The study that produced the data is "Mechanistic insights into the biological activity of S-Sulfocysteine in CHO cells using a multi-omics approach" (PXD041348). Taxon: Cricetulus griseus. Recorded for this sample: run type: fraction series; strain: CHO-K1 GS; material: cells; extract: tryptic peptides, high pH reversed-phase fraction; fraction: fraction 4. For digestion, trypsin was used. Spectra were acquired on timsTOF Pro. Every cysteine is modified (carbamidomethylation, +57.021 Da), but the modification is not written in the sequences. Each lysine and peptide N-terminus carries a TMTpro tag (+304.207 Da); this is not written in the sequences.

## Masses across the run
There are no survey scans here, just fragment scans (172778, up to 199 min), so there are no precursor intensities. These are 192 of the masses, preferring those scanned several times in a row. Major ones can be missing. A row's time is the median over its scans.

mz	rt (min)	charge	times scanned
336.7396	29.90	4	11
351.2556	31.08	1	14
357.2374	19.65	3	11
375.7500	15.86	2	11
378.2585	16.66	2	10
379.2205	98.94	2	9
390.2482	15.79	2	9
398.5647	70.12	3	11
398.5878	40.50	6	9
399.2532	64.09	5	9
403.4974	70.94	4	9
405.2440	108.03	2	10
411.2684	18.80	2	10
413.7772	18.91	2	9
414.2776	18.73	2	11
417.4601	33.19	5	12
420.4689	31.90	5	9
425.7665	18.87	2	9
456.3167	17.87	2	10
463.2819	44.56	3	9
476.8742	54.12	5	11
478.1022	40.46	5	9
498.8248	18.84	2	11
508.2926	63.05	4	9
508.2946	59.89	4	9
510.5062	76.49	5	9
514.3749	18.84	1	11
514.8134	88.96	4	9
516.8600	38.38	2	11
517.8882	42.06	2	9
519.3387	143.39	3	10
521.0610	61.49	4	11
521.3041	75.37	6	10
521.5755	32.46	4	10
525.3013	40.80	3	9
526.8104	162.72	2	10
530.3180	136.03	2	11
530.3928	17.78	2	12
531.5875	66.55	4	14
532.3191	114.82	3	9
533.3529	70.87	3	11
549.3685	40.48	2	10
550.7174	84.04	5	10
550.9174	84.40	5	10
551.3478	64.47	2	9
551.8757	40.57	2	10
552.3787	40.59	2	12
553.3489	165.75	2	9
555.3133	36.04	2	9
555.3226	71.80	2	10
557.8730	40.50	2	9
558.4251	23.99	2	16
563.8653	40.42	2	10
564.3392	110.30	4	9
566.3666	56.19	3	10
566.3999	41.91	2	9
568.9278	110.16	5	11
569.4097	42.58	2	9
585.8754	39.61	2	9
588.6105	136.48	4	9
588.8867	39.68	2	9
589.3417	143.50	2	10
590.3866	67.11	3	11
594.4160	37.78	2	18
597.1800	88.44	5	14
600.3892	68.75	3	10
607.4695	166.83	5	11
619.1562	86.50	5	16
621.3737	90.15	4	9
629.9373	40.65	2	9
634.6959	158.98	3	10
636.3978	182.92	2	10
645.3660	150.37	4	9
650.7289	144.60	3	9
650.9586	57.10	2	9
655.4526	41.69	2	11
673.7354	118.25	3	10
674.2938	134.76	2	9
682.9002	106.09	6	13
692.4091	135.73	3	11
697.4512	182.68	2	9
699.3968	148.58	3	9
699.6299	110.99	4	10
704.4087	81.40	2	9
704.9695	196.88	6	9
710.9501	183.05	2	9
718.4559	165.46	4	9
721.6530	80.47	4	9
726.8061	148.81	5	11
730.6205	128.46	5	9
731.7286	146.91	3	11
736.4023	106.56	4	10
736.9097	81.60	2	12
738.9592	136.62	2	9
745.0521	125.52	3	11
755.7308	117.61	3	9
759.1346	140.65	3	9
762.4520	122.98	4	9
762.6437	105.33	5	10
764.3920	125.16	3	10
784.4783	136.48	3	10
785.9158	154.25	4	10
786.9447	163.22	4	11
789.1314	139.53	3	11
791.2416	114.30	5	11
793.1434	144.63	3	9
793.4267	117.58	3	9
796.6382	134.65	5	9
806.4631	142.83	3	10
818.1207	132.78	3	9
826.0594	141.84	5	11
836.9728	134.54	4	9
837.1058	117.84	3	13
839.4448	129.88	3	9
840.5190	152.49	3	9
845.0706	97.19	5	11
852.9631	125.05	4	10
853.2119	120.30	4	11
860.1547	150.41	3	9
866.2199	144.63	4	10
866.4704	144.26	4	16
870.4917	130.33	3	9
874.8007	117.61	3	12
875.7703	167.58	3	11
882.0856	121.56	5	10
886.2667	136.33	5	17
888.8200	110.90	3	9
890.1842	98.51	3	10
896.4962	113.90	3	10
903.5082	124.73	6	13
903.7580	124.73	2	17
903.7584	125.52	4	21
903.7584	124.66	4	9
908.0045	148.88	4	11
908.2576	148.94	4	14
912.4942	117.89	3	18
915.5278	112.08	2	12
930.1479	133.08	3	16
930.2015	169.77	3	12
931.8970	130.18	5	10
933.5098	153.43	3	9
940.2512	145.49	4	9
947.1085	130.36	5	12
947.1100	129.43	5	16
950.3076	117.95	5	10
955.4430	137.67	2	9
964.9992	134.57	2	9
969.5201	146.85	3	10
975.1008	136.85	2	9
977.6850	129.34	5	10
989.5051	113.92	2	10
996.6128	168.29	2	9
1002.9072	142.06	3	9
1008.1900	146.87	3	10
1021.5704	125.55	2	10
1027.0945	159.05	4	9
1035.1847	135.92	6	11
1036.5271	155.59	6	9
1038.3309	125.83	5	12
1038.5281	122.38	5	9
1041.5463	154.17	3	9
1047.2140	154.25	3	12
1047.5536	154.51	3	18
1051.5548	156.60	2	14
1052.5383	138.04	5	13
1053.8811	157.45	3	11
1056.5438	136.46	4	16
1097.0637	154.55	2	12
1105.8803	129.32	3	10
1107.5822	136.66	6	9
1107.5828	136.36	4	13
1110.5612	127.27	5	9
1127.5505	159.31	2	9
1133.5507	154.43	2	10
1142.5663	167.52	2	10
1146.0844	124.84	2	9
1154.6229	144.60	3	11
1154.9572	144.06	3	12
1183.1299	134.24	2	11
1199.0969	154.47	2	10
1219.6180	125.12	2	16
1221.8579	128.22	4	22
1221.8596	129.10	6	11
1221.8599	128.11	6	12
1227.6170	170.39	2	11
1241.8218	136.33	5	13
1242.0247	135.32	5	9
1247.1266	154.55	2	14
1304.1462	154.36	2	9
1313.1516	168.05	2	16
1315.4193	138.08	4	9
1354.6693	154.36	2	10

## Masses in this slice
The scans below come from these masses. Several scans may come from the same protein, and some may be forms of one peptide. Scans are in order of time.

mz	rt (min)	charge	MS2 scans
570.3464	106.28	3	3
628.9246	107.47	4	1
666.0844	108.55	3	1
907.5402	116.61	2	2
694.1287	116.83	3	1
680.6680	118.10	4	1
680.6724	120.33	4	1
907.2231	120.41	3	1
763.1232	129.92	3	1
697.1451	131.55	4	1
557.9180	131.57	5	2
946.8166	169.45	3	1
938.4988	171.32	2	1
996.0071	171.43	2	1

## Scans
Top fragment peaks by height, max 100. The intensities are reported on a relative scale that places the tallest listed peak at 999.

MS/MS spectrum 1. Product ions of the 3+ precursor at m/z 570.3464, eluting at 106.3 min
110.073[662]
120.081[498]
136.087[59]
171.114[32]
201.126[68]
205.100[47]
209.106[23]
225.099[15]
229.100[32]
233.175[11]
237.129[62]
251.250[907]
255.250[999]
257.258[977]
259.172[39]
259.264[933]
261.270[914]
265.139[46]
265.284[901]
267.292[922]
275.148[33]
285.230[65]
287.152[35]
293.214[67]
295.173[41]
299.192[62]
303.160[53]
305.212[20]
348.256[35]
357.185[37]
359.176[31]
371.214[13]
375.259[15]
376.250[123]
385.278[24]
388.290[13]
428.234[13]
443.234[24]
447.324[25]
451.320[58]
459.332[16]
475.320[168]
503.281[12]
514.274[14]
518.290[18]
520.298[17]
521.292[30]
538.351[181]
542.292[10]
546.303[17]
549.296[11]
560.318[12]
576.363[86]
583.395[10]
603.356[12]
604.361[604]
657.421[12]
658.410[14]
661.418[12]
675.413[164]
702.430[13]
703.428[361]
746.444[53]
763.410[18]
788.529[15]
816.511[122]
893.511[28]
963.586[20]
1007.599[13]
Fragment annotation:
- 110.073: imm. H
- 120.081: imm. F
- 305.212: cleaved tag
- 348.256: a1+
- 376.250: b1+
- 447.324: a2+
- 451.320: y1+
- 475.320: b2+
- 538.351: y2+
- 576.363: a3+
- 604.361: b3+
- 675.413: y3+
- 703.428: b4+
- 746.444: y4+
- 816.511: b5+
- 893.511: y5+
- 963.586: b6+
Suggested sequence: AVEVLFAHSK
P(correct): 0.99
Other possibilities: none found
From: Ribosomal L1 domain-containing protein 1 (Rsl1d1, G3GWL7)

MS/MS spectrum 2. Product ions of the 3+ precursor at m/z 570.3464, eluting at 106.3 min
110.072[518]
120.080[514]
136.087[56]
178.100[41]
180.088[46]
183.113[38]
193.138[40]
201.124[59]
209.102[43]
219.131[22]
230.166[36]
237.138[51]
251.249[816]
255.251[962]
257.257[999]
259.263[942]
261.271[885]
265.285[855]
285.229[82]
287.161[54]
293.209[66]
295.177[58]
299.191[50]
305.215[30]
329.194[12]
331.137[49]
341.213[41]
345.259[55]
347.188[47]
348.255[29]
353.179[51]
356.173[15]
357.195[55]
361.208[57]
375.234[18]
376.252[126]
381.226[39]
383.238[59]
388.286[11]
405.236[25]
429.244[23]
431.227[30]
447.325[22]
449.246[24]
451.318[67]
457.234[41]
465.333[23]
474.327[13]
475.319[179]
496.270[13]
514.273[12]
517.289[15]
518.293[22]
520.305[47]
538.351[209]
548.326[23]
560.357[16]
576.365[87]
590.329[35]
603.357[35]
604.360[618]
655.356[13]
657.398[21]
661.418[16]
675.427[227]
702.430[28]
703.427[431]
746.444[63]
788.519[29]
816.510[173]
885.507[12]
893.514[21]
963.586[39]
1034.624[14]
Same precursor as scan 1 and at about the same time. Recurring here: that scan's b3+, b4+, b5+, b6+, y1+, y2+, y4+ and y5+.
Fragment annotation:
- 110.072: imm. H
- 120.080: imm. F
- 305.215: cleaved tag
- 348.255: a1+
- 356.173: internal FAH
- 376.252: b1+
- 447.325: a2+
- 451.318: y1+
- 475.319: b2+
- 538.351: y2+
- 576.365: a3+
- 604.360: b3+
- 657.398: y3-H2O+
- 703.427: b4+
- 746.444: y4+
- 788.519: a5+
- 816.510: b5+
- 893.514: y5+
- 963.586: b6+
- 1034.624: b7+
Suggested sequence: AVEVLFAHSK
P(correct): 0.99
Other possibilities: none found
From: Ribosomal L1 domain-containing protein 1 (Rsl1d1, G3GWL7)

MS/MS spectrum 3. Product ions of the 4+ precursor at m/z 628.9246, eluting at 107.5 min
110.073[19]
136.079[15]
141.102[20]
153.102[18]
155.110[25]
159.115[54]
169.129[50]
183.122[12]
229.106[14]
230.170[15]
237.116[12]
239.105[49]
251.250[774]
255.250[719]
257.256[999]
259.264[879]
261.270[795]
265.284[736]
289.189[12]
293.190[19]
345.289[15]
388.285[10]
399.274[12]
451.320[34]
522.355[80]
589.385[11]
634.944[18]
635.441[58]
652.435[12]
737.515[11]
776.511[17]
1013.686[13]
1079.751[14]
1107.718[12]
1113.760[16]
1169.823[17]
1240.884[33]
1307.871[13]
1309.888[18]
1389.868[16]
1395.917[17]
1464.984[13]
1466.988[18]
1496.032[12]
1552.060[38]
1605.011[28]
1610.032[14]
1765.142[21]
Fragment annotation:
- 451.320: y1+
- 522.355: y2+
- 634.944: b3++
- 635.441: y3+
- 737.515: b1+
- 776.511: b6++
- 1169.823: b2+
- 1240.884: a3+
- 1464.984: b5+
- 1552.060: b6+
- 1765.142: b8+
Suggested sequence: KKVPVSVNLLAK
P(correct): 0.90
Other possibilities: none found
From: Ribosomal L1 domain-containing protein 1 (Rsl1d1, G3GWL7)

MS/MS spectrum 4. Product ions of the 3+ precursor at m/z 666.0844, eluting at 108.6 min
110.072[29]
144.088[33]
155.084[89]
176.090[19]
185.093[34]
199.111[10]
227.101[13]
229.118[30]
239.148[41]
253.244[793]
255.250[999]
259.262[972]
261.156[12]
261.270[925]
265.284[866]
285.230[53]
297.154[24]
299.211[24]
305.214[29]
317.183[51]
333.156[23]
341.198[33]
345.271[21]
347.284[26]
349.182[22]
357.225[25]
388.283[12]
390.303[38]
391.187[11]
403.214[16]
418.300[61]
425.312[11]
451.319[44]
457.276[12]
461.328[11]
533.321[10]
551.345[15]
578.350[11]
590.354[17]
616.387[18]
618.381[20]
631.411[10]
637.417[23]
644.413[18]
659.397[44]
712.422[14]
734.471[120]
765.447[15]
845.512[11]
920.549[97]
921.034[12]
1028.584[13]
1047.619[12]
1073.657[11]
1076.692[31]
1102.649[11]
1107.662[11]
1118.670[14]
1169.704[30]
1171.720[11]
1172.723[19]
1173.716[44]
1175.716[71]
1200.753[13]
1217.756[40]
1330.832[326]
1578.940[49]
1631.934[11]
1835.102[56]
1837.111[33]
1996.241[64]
Fragment annotation:
- 305.214: cleaved tag
- 390.303: a1+
- 418.300: b1+
- 451.319: y1+
- 637.417: y3+
- 734.471: y4+
- 920.549: y5+
- 1076.692: b4+
- 1578.940: y8+
- 1996.241: precursor+
Suggested sequence: LPEKWPSVK
P(correct): 0.90
Other possibilities: none found
From: Ribosomal L1 domain-containing protein 1 (Rsl1d1, G3GWL7)

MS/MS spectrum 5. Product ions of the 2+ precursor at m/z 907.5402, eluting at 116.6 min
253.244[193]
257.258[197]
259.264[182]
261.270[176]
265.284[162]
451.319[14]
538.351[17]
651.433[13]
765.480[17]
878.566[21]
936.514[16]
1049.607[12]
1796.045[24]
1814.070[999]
Fragment annotation:
- 451.319: y1+
- 538.351: y2+
- 651.433: y3+
- 765.480: y4+
- 878.566: y5+
- 936.514: b6+
- 1049.607: b7+
- 1814.070: precursor+
Suggested sequence: CITGTVLNISK
P(correct): 0.90
Other possibilities: none found
From: Ribosomal L1 domain-containing protein 1 (Rsl1d1, G3GWL7)

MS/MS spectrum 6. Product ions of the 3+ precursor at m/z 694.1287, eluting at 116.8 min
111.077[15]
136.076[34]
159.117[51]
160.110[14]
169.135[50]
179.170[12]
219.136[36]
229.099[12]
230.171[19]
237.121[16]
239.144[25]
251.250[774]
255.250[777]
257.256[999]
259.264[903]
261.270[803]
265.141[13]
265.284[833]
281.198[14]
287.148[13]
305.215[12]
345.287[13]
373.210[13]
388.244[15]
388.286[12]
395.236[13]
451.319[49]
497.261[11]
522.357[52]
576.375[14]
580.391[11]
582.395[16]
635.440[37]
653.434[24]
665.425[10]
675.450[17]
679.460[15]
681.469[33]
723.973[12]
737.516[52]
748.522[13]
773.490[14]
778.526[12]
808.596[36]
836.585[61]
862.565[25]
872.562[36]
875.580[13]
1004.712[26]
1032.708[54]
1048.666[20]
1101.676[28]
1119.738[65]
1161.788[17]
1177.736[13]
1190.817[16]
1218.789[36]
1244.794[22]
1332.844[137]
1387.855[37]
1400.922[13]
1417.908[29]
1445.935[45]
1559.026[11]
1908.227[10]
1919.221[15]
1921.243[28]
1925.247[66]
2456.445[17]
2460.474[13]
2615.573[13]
Compared with scan 3, this peptide measures about 432.31 Da lighter. Recurring here: scan 3's b1+, y1+, y2+ and y3+. Moved by the same mass: scan 3's b6+ to 1119.738 (b5+ here), b8+ to 1332.844 (b7+ here).
Fragment annotation:
- 305.215: cleaved tag
- 451.319: y1+
- 522.357: y2+
- 635.440: y3+
- 737.516: b1+
- 748.522: y4+
- 808.596: a2+
- 836.585: b2+
- 862.565: y5+
- 1004.712: a4+
- 1032.708: b4+
- 1048.666: y7+
- 1119.738: b5+
- 1244.794: y9+
- 1332.844: b7+
- 1445.935: b8+
- 1559.026: b9+
Suggested sequence: KVPVSVNLLAK
P(correct): 0.90
Other possibilities: none found
From: Ribosomal L1 domain-containing protein 1 (Rsl1d1, G3GWL7)

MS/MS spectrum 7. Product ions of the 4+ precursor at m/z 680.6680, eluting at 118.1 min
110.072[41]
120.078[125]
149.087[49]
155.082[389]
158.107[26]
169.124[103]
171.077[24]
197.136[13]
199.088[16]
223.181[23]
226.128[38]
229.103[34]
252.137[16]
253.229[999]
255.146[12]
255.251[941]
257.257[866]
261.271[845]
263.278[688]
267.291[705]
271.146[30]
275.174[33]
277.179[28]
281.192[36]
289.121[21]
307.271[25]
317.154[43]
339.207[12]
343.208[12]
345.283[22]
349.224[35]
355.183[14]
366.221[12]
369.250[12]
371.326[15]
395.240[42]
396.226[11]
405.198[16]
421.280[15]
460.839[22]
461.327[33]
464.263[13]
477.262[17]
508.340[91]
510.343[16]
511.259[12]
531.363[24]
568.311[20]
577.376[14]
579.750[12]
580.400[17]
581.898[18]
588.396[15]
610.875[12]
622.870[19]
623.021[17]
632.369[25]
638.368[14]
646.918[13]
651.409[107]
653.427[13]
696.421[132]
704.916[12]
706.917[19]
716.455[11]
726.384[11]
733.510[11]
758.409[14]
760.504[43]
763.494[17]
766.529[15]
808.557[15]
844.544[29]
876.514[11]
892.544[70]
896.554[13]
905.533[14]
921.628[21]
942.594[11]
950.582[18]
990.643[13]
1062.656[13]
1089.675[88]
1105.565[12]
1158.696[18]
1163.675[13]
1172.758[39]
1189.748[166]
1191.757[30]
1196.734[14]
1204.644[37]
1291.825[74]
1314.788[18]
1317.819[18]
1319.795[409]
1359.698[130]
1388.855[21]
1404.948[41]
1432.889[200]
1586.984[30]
Fragment annotation:
- 461.327: b3++
- 508.340: y2+
- 651.409: b7-H2O++
- 696.421: y4+
- 808.557: b2+
- 892.544: y6+
- 921.628: b3+
- 1062.656: y8+
- 1172.758: b6-H2O+
- 1291.825: a7+
- 1319.795: b7+
- 1432.889: b8+
- 1586.984: b10+
Suggested sequence: KALPATEIPGALGPVTSGK
P(correct): 0.90
Other possibilities: none found
From: Ribosomal L1 domain-containing protein 1 (Rsl1d1, G3GWL7)

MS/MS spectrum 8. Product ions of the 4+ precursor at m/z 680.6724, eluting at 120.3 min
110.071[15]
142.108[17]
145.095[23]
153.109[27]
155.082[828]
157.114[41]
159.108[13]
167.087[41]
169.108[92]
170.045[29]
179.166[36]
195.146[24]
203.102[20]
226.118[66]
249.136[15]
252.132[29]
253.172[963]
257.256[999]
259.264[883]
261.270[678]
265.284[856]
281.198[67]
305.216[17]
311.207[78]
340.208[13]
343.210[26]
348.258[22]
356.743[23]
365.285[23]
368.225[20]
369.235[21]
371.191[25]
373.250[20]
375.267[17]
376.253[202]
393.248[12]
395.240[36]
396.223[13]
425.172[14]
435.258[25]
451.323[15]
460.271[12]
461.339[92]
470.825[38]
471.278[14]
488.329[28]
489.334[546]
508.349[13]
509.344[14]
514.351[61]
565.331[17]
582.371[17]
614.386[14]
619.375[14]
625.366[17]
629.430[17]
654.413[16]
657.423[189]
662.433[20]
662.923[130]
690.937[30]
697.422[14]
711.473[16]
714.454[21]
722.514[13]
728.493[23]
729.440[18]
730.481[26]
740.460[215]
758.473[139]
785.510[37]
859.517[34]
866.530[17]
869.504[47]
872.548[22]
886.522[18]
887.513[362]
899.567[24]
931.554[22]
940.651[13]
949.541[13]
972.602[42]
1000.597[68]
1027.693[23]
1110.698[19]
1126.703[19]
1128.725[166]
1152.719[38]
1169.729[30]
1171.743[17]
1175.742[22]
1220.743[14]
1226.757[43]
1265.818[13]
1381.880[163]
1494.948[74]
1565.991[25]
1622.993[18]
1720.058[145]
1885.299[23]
Fragment annotation:
- 226.118: internal PGA
- 305.216: cleaved tag
- 348.258: a1+
- 376.253: b1+
- 396.223: internal PGALG
- 451.323: y1+
- 461.339: a2+
- 470.825: y3++
- 489.334: b2+
- 514.351: y4++
- 629.430: a4+
- 654.413: y7-NH3++
- 657.423: b4+
- 662.923: y7++
- 730.481: a5+
- 740.460: b5-H2O+
- 758.473: b5+
- 859.517: a6+
- 869.504: b6-H2O+
- 887.513: b6+
- 940.651: y3+
- 972.602: y14-H2O++
- 1000.597: b7+
- 1027.693: y4+
- 1110.698: y5-H2O+
- 1128.725: y5+
- 1381.880: y8+
- 1494.948: y9+
- 1565.991: y10+
- 1622.993: y11+
- 1720.058: y12+
Suggested sequence: ALPATEIPGALGPVTSGKK
P(correct): 0.99
Other possibilities: none found
From: Ribosomal L1 domain-containing protein 1 (Rsl1d1, G3GWL7)

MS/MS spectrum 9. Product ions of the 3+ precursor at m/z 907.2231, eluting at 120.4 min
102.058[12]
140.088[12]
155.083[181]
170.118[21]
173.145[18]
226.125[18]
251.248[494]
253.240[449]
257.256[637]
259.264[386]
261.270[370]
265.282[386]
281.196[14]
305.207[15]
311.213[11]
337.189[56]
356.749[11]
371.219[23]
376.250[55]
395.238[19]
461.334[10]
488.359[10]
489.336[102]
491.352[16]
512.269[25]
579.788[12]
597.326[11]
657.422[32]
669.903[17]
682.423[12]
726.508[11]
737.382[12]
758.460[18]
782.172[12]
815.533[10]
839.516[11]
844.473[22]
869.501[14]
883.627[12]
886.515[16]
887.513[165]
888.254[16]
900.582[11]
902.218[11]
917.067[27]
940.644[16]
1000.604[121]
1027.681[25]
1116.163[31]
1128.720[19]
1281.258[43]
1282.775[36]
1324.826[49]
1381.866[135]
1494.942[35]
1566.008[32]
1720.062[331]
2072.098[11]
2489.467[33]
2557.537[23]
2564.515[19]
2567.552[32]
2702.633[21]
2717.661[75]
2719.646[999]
Same neutral mass as scan 8, at another charge and at about the same time. Shared peaks include scan 8's b7+, y3+, y4+, y5+, y8+, y9+, y10+ and y12+.
Fragment annotation:
- 376.250: b1+
- 461.334: a2+
- 489.336: b2+
- 512.269: internal PATEI
- 657.422: b4+
- 682.423: y8-H2O++
- 758.460: b5+
- 869.501: b6-H2O+
- 883.627: y2+
- 887.513: b6+
- 917.067: y13++
- 940.644: y3+
- 1000.604: b7+
- 1027.681: y4+
- 1116.163: y17++
- 1128.720: y5+
- 1324.826: y7+
- 1381.866: y8+
- 1494.942: y9+
- 1566.008: y10+
- 1720.062: y12+
- 2719.646: precursor+
Suggested sequence: ALPATEIPGALGPVTSGKK
P(correct): 0.99
Other possibilities: none found
From: Ribosomal L1 domain-containing protein 1 (Rsl1d1, G3GWL7)

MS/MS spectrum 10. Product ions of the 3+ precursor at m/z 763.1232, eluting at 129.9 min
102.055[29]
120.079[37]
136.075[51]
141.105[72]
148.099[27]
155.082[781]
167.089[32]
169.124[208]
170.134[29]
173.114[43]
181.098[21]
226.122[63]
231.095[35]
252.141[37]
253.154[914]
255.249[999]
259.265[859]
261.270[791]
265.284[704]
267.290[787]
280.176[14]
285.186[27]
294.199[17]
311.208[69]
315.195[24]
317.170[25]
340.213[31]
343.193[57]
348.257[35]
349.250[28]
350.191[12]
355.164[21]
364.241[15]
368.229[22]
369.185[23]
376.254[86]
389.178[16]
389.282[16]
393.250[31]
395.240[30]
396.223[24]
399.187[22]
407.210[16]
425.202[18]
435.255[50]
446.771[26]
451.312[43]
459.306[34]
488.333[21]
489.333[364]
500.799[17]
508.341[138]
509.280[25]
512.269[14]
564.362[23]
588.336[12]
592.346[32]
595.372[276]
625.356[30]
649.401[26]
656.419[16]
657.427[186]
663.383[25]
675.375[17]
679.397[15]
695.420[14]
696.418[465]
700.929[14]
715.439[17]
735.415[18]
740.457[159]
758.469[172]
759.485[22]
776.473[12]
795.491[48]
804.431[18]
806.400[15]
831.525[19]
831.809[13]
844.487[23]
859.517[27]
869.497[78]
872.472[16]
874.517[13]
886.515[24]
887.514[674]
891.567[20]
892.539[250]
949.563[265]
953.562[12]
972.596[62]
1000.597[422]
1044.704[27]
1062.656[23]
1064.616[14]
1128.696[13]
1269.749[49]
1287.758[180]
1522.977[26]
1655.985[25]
Against scan 7, the neutral mass is about 432.30 Da lighter. The peaks in common include that scan's y2+, y4+, y6+ and y8+. Shifted by that mass: scan 7's b2+ to 376.254 (b1+ here), b3+ to 489.333 (b2+ here), b7+ to 887.514 (b6+ here), b8+ to 1000.597 (b7+ here).
Fragment annotation:
- 102.055: imm. E
- 348.257: a1+
- 376.254: b1+
- 396.223: internal PGALG
- 399.187: internal PATE
- 446.771: y6++
- 451.312: y1+
- 489.333: b2+
- 508.341: y2+
- 512.269: internal PATEI
- 595.372: y3+
- 657.427: b4+
- 679.397: y4-NH3+
- 696.418: y4+
- 700.929: y12++
- 740.457: b5-H2O+
- 758.469: b5+
- 795.491: y5+
- 859.517: a6+
- 869.497: b6-H2O+
- 874.517: y6-H2O+
- 887.514: b6+
- 892.539: y6+
- 949.563: y7+
- 1000.597: b7+
- 1062.656: y8+
- 1269.749: y11-H2O+
- 1287.758: y11+
Suggested sequence: ALPATEIPGALGPVTSGK
P(correct): 0.99
Other possibilities: none found
From: Ribosomal L1 domain-containing protein 1 (Rsl1d1, G3GWL7)

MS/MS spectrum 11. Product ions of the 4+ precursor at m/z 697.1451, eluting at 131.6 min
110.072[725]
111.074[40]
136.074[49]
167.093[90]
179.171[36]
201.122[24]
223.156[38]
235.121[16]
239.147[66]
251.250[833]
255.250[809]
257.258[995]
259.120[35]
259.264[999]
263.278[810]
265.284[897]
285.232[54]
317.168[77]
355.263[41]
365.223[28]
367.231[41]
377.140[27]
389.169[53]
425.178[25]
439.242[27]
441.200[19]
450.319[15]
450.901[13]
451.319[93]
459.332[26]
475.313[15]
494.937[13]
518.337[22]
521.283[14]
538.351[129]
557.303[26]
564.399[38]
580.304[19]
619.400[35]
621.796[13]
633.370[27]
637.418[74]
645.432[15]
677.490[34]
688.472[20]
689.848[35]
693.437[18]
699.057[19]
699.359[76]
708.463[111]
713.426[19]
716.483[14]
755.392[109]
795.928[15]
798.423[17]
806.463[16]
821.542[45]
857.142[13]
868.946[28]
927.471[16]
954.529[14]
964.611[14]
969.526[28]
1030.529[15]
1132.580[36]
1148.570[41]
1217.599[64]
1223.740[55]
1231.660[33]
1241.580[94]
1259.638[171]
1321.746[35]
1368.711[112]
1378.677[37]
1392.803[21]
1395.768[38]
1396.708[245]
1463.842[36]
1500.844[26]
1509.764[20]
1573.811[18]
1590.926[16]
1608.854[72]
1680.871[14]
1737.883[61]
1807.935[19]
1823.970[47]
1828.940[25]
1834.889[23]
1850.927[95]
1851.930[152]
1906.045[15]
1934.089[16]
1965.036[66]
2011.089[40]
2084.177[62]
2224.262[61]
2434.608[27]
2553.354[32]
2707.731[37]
Fragment annotation:
- 110.072: imm. H
- 111.074: imm. H iso1
- 451.319: y1+
- 475.313: b2+
- 538.351: y2+
- 619.400: y3-H2O+
- 637.418: y3+
- 689.848: b10-H2O++
- 708.463: y4+
- 713.426: b4+
- 755.392: b11++
- 795.928: b12-H2O++
- 821.542: y5+
- 1030.529: b7+
- 1259.638: b9+
- 1378.677: b10-H2O+
- 1396.708: b10+
- 1509.764: b11+
- 1608.854: b12+
- 1737.883: b13+
- 1834.889: b14-NH3+
- 1851.930: b14+
- 1965.036: b15+
Suggested sequence: IGHTGMETQHIVENILAVSK
P(correct): 0.99
Other possibilities: none found
From: Ribosomal L1 domain-containing protein 1 (Rsl1d1, G3GWL7)

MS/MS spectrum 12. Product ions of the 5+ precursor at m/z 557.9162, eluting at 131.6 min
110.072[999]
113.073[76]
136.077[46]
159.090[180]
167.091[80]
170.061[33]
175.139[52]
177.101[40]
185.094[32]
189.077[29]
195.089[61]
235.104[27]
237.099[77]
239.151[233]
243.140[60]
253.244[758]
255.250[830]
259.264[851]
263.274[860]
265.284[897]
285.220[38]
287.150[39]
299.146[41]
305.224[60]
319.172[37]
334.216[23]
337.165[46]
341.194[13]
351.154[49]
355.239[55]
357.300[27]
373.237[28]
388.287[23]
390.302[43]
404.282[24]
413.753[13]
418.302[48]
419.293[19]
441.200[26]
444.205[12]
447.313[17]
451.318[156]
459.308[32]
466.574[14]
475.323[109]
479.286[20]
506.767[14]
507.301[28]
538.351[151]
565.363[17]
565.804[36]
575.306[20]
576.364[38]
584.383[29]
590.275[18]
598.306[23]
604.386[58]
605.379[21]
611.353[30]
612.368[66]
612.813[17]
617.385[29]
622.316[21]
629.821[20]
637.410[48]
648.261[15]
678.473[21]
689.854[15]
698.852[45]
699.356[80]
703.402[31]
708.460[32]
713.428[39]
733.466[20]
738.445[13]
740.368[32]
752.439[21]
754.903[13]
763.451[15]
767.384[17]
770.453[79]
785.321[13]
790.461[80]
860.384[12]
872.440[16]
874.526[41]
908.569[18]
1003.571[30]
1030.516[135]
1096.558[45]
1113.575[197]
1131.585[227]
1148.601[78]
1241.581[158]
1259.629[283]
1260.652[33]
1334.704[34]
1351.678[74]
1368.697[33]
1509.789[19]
The same neutral mass as scan 11, in a different charge state and at about the same time. Recurring here: scan 11's b4+, b7+, b9+, b11+, y1+, y2+, y3+ and y4+.
Fragment annotation:
- 110.072: imm. H
- 390.302: a1+
- 418.302: b1+
- 451.318: y1+
- 459.308: y6-NH3++
- 475.323: b2+
- 506.767: b7-H2O++
- 538.351: y2+
- 584.383: a3+
- 612.368: b3+
- 637.410: y3+
- 689.854: b10-H2O++
- 698.852: b10++
- 708.460: y4+
- 713.428: b4+
- 752.439: b5-H2O+
- 770.453: b5+
- 1030.516: b7+
- 1113.575: b8-H2O+
- 1131.585: b8+
- 1259.629: b9+
- 1509.789: b11+
Suggested sequence: IGHTGMETQHIVENILAVSK
P(correct): 0.99
Other possibilities: none found
From: Ribosomal L1 domain-containing protein 1 (Rsl1d1, G3GWL7)

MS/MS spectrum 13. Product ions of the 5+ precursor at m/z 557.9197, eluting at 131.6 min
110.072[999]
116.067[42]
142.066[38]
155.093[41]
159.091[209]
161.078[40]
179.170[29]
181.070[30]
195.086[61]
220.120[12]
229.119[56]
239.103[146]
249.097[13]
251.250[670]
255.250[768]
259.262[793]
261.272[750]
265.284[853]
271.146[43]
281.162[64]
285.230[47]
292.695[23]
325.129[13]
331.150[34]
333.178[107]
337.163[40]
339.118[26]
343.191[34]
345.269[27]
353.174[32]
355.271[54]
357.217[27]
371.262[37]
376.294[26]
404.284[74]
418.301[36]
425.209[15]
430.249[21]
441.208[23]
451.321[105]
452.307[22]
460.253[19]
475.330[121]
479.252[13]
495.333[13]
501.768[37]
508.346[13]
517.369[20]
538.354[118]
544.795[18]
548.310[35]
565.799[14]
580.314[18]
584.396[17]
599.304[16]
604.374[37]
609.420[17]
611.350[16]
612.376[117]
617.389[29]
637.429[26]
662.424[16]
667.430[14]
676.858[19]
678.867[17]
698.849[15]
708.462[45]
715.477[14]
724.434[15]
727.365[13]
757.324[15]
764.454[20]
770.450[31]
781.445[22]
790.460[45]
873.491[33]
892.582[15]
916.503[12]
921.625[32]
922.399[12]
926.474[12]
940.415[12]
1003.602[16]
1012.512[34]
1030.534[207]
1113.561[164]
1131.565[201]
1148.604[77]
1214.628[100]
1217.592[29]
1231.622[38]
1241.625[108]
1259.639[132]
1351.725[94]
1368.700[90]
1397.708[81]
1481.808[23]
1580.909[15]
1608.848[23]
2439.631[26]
The same neutral mass as scan 11, in a different charge state and at about the same time. Shared peaks include that scan's b7+, b9+, b12+, y1+, y2+, y3+ and y4+.
Fragment annotation:
- 110.072: imm. H
- 357.217: b4++
- 418.301: b1+
- 451.321: y1+
- 538.354: y2+
- 612.376: b3+
- 637.429: y3+
- 698.849: b10++
- 708.462: y4+
- 770.450: b5+
- 926.474: b14++
- 1012.512: b7-H2O+
- 1030.534: b7+
- 1113.561: b8-H2O+
- 1131.565: b8+
- 1241.625: b9-H2O+
- 1259.639: b9+
- 1608.848: b12+
Suggested sequence: IGHTGMETQHIVENILAVSK
P(correct): 0.99
Other possibilities: none found
From: Ribosomal L1 domain-containing protein 1 (Rsl1d1, G3GWL7)

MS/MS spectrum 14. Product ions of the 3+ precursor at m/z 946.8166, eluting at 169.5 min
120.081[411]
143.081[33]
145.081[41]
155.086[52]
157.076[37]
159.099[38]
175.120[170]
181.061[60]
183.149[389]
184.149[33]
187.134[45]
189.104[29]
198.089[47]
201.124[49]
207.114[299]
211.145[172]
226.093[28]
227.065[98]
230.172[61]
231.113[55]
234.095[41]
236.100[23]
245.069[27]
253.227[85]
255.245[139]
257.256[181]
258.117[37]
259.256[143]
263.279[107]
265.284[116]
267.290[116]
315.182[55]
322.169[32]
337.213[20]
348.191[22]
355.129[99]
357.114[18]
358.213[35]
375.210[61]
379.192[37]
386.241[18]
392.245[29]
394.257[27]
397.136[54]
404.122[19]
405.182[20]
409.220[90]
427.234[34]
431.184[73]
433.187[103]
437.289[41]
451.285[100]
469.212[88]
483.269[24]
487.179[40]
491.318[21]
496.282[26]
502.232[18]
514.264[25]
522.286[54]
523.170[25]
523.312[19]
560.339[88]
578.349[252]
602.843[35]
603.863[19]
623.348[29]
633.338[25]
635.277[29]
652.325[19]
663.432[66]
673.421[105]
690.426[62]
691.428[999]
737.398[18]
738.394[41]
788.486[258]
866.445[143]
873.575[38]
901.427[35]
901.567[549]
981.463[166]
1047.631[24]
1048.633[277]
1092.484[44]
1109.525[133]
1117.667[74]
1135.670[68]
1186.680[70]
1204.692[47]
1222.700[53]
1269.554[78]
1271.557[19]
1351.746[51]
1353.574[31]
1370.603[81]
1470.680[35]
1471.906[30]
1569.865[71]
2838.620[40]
Fragment annotation:
- 120.081: imm. F
- 175.120: y1+
- 183.149: internal LP-CO
- 201.124: internal SL
- 211.145: internal LP
- 348.191: internal IFS
- 358.213: internal PIF
- 392.245: b1+
- 404.122: internal CQD
- 409.220: y3+
- 469.212: internal FSSF
- 487.179: internal QDEN
- 491.318: b2+
- 560.339: b3-H2O+
- 578.349: b3+
- 623.348: y5+
- 635.277: y10++
- 663.432: a4+
- 673.421: b4-H2O+
- 691.428: b4+
- 737.398: y6+
- 788.486: b5+
- 866.445: y7+
- 873.575: a6+
- 901.567: b6+
- 981.463: y8+
- 1048.633: b7+
- 1092.484: y9-NH3+
- 1109.525: y9+
- 1117.667: b8-H2O+
- 1135.670: b8+
- 1204.692: b9-H2O+
- 1222.700: b9+
- 1269.554: y10+
- 1351.746: b10-H2O+
- 1353.574: y11-NH3+
- 1370.603: y11+
- 1569.865: b12+
Suggested sequence: SVSLPIFSSFVTCQDENTLSFR
P(correct): 0.99
Other possibilities: none found
From: Ribosomal L1 domain-containing protein 1 (Rsl1d1, G3GWL7)

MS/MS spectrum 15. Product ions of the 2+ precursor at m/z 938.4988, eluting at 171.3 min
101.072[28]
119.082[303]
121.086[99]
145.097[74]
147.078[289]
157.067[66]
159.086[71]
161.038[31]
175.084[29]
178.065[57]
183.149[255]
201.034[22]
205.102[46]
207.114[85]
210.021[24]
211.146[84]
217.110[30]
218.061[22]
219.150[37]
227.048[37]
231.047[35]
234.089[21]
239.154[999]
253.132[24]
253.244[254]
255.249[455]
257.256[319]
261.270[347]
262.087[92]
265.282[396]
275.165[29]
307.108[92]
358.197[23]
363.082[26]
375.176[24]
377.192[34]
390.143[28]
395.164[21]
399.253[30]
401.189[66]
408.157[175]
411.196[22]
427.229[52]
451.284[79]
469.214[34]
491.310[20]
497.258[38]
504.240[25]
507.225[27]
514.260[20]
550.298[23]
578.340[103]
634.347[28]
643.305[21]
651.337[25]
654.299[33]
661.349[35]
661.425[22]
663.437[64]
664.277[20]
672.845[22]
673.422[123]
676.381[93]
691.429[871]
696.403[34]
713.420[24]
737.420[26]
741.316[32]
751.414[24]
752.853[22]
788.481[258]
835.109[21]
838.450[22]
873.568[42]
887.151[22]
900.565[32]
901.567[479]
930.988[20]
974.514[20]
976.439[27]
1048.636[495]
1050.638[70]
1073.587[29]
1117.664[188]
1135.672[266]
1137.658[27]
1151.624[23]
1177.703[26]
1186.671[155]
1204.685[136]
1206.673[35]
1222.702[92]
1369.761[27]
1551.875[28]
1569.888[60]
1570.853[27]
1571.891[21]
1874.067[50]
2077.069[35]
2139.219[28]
Relative to scan 14, this peptide measures about 962.44 Da lighter. The peaks in common include that scan's b3+, b4+, b5+, b6+, b7+, b8+, b9+ and b12+. Moved by the same mass: that scan's y9+ to 147.078 (y1+ here), y10+ to 307.108 (y2+ here), y11+ to 408.157 (y3+ here).
Fragment annotation:
- 101.072: imm. Q
- 147.078: y1+
- 307.108: y2+
- 390.143: y3-H2O+
- 408.157: y3+
- 491.310: b2+
- 507.225: y4+
- 578.340: b3+
- 654.299: y5+
- 663.437: a4+
- 673.422: b4-H2O+
- 691.429: b4+
- 741.316: y6+
- 788.481: b5+
- 873.568: a6+
- 901.567: b6+
- 1048.636: b7+
- 1117.664: b8-H2O+
- 1135.672: b8+
- 1204.685: b9-H2O+
- 1222.702: b9+
- 1369.761: b10+
- 1551.875: b12-H2O+
- 1569.888: b12+
Suggested sequence: SVSLPIFSSFVTCQ
P(correct): 0.99
Other possibilities: none found
From: Ribosomal L1 domain-containing protein 1 (Rsl1d1, G3GWL7)

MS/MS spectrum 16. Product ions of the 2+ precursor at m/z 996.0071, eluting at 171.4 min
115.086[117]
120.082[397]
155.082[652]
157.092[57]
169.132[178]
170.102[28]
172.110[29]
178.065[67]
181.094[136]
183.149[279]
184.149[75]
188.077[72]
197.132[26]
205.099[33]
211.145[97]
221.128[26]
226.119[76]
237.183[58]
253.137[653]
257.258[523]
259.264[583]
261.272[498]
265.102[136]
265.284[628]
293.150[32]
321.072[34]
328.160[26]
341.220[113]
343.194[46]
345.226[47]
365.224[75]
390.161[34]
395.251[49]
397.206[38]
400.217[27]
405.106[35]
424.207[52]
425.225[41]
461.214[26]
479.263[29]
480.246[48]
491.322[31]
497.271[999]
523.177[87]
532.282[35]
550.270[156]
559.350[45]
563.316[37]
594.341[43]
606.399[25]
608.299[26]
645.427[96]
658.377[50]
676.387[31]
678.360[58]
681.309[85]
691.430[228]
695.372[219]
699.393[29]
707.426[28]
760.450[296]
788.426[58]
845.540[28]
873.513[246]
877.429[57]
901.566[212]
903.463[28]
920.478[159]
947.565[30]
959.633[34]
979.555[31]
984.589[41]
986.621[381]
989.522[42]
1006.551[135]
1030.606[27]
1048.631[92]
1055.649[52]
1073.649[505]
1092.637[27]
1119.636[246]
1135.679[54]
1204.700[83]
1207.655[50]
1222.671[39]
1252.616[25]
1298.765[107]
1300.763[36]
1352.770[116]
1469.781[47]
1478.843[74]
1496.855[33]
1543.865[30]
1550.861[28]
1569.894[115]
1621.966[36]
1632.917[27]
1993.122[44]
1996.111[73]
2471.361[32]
Fragment annotation:
- 120.082: imm. F
- 405.106: y3-NH3+
- 491.322: b2+
- 523.177: y4+
- 691.430: b4+
- 901.566: b6+
- 1030.606: b7-H2O+
- 1048.631: b7+
- 1135.679: b8+
- 1204.700: b9-H2O+
- 1569.894: b12+
Suggested sequence: SVSLPIFSSFVTCQD
P(correct): 0.40
Other possibilities: none found
From: Ribosomal L1 domain-containing protein 1 (Rsl1d1, G3GWL7), if the peptide is right

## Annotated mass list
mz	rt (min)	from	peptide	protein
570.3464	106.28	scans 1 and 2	AVEVLFAHSK	Rsl1d1
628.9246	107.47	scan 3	KKVPVSVNLLAK	Rsl1d1
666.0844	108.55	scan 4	LPEKWPSVK	Rsl1d1
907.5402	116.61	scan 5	CITGTVLNISK	Rsl1d1
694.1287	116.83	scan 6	KVPVSVNLLAK	Rsl1d1
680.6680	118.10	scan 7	KALPATEIPGALGPVTSGK	Rsl1d1
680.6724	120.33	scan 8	ALPATEIPGALGPVTSGKK	Rsl1d1
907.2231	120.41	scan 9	ALPATEIPGALGPVTSGKK	Rsl1d1
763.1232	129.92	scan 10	ALPATEIPGALGPVTSGK	Rsl1d1
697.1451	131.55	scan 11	IGHTGMETQHIVENILAVSK	Rsl1d1
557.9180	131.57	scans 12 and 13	IGHTGMETQHIVENILAVSK	Rsl1d1
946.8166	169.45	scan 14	SVSLPIFSSFVTCQDENTLSFR	Rsl1d1
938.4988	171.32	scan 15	SVSLPIFSSFVTCQ	Rsl1d1
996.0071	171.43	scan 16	SVSLPIFSSFVTCQD (only a guess)	Rsl1d1, if the peptide is right

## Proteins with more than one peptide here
- Scans 1, 2, 3, 4, 5, 6, 7, 8, 9, 10, 11, 12, 13, 14 and 15: 11 peptides of Ribosomal L1 domain-containing protein 1 (Rsl1d1, G3GWL7). These scans cover residues 37-46, 173-184, 193-203, 212-231, 237-245, 254-275 and 387-406 of its 442 residues. Scan 16 may belong here too.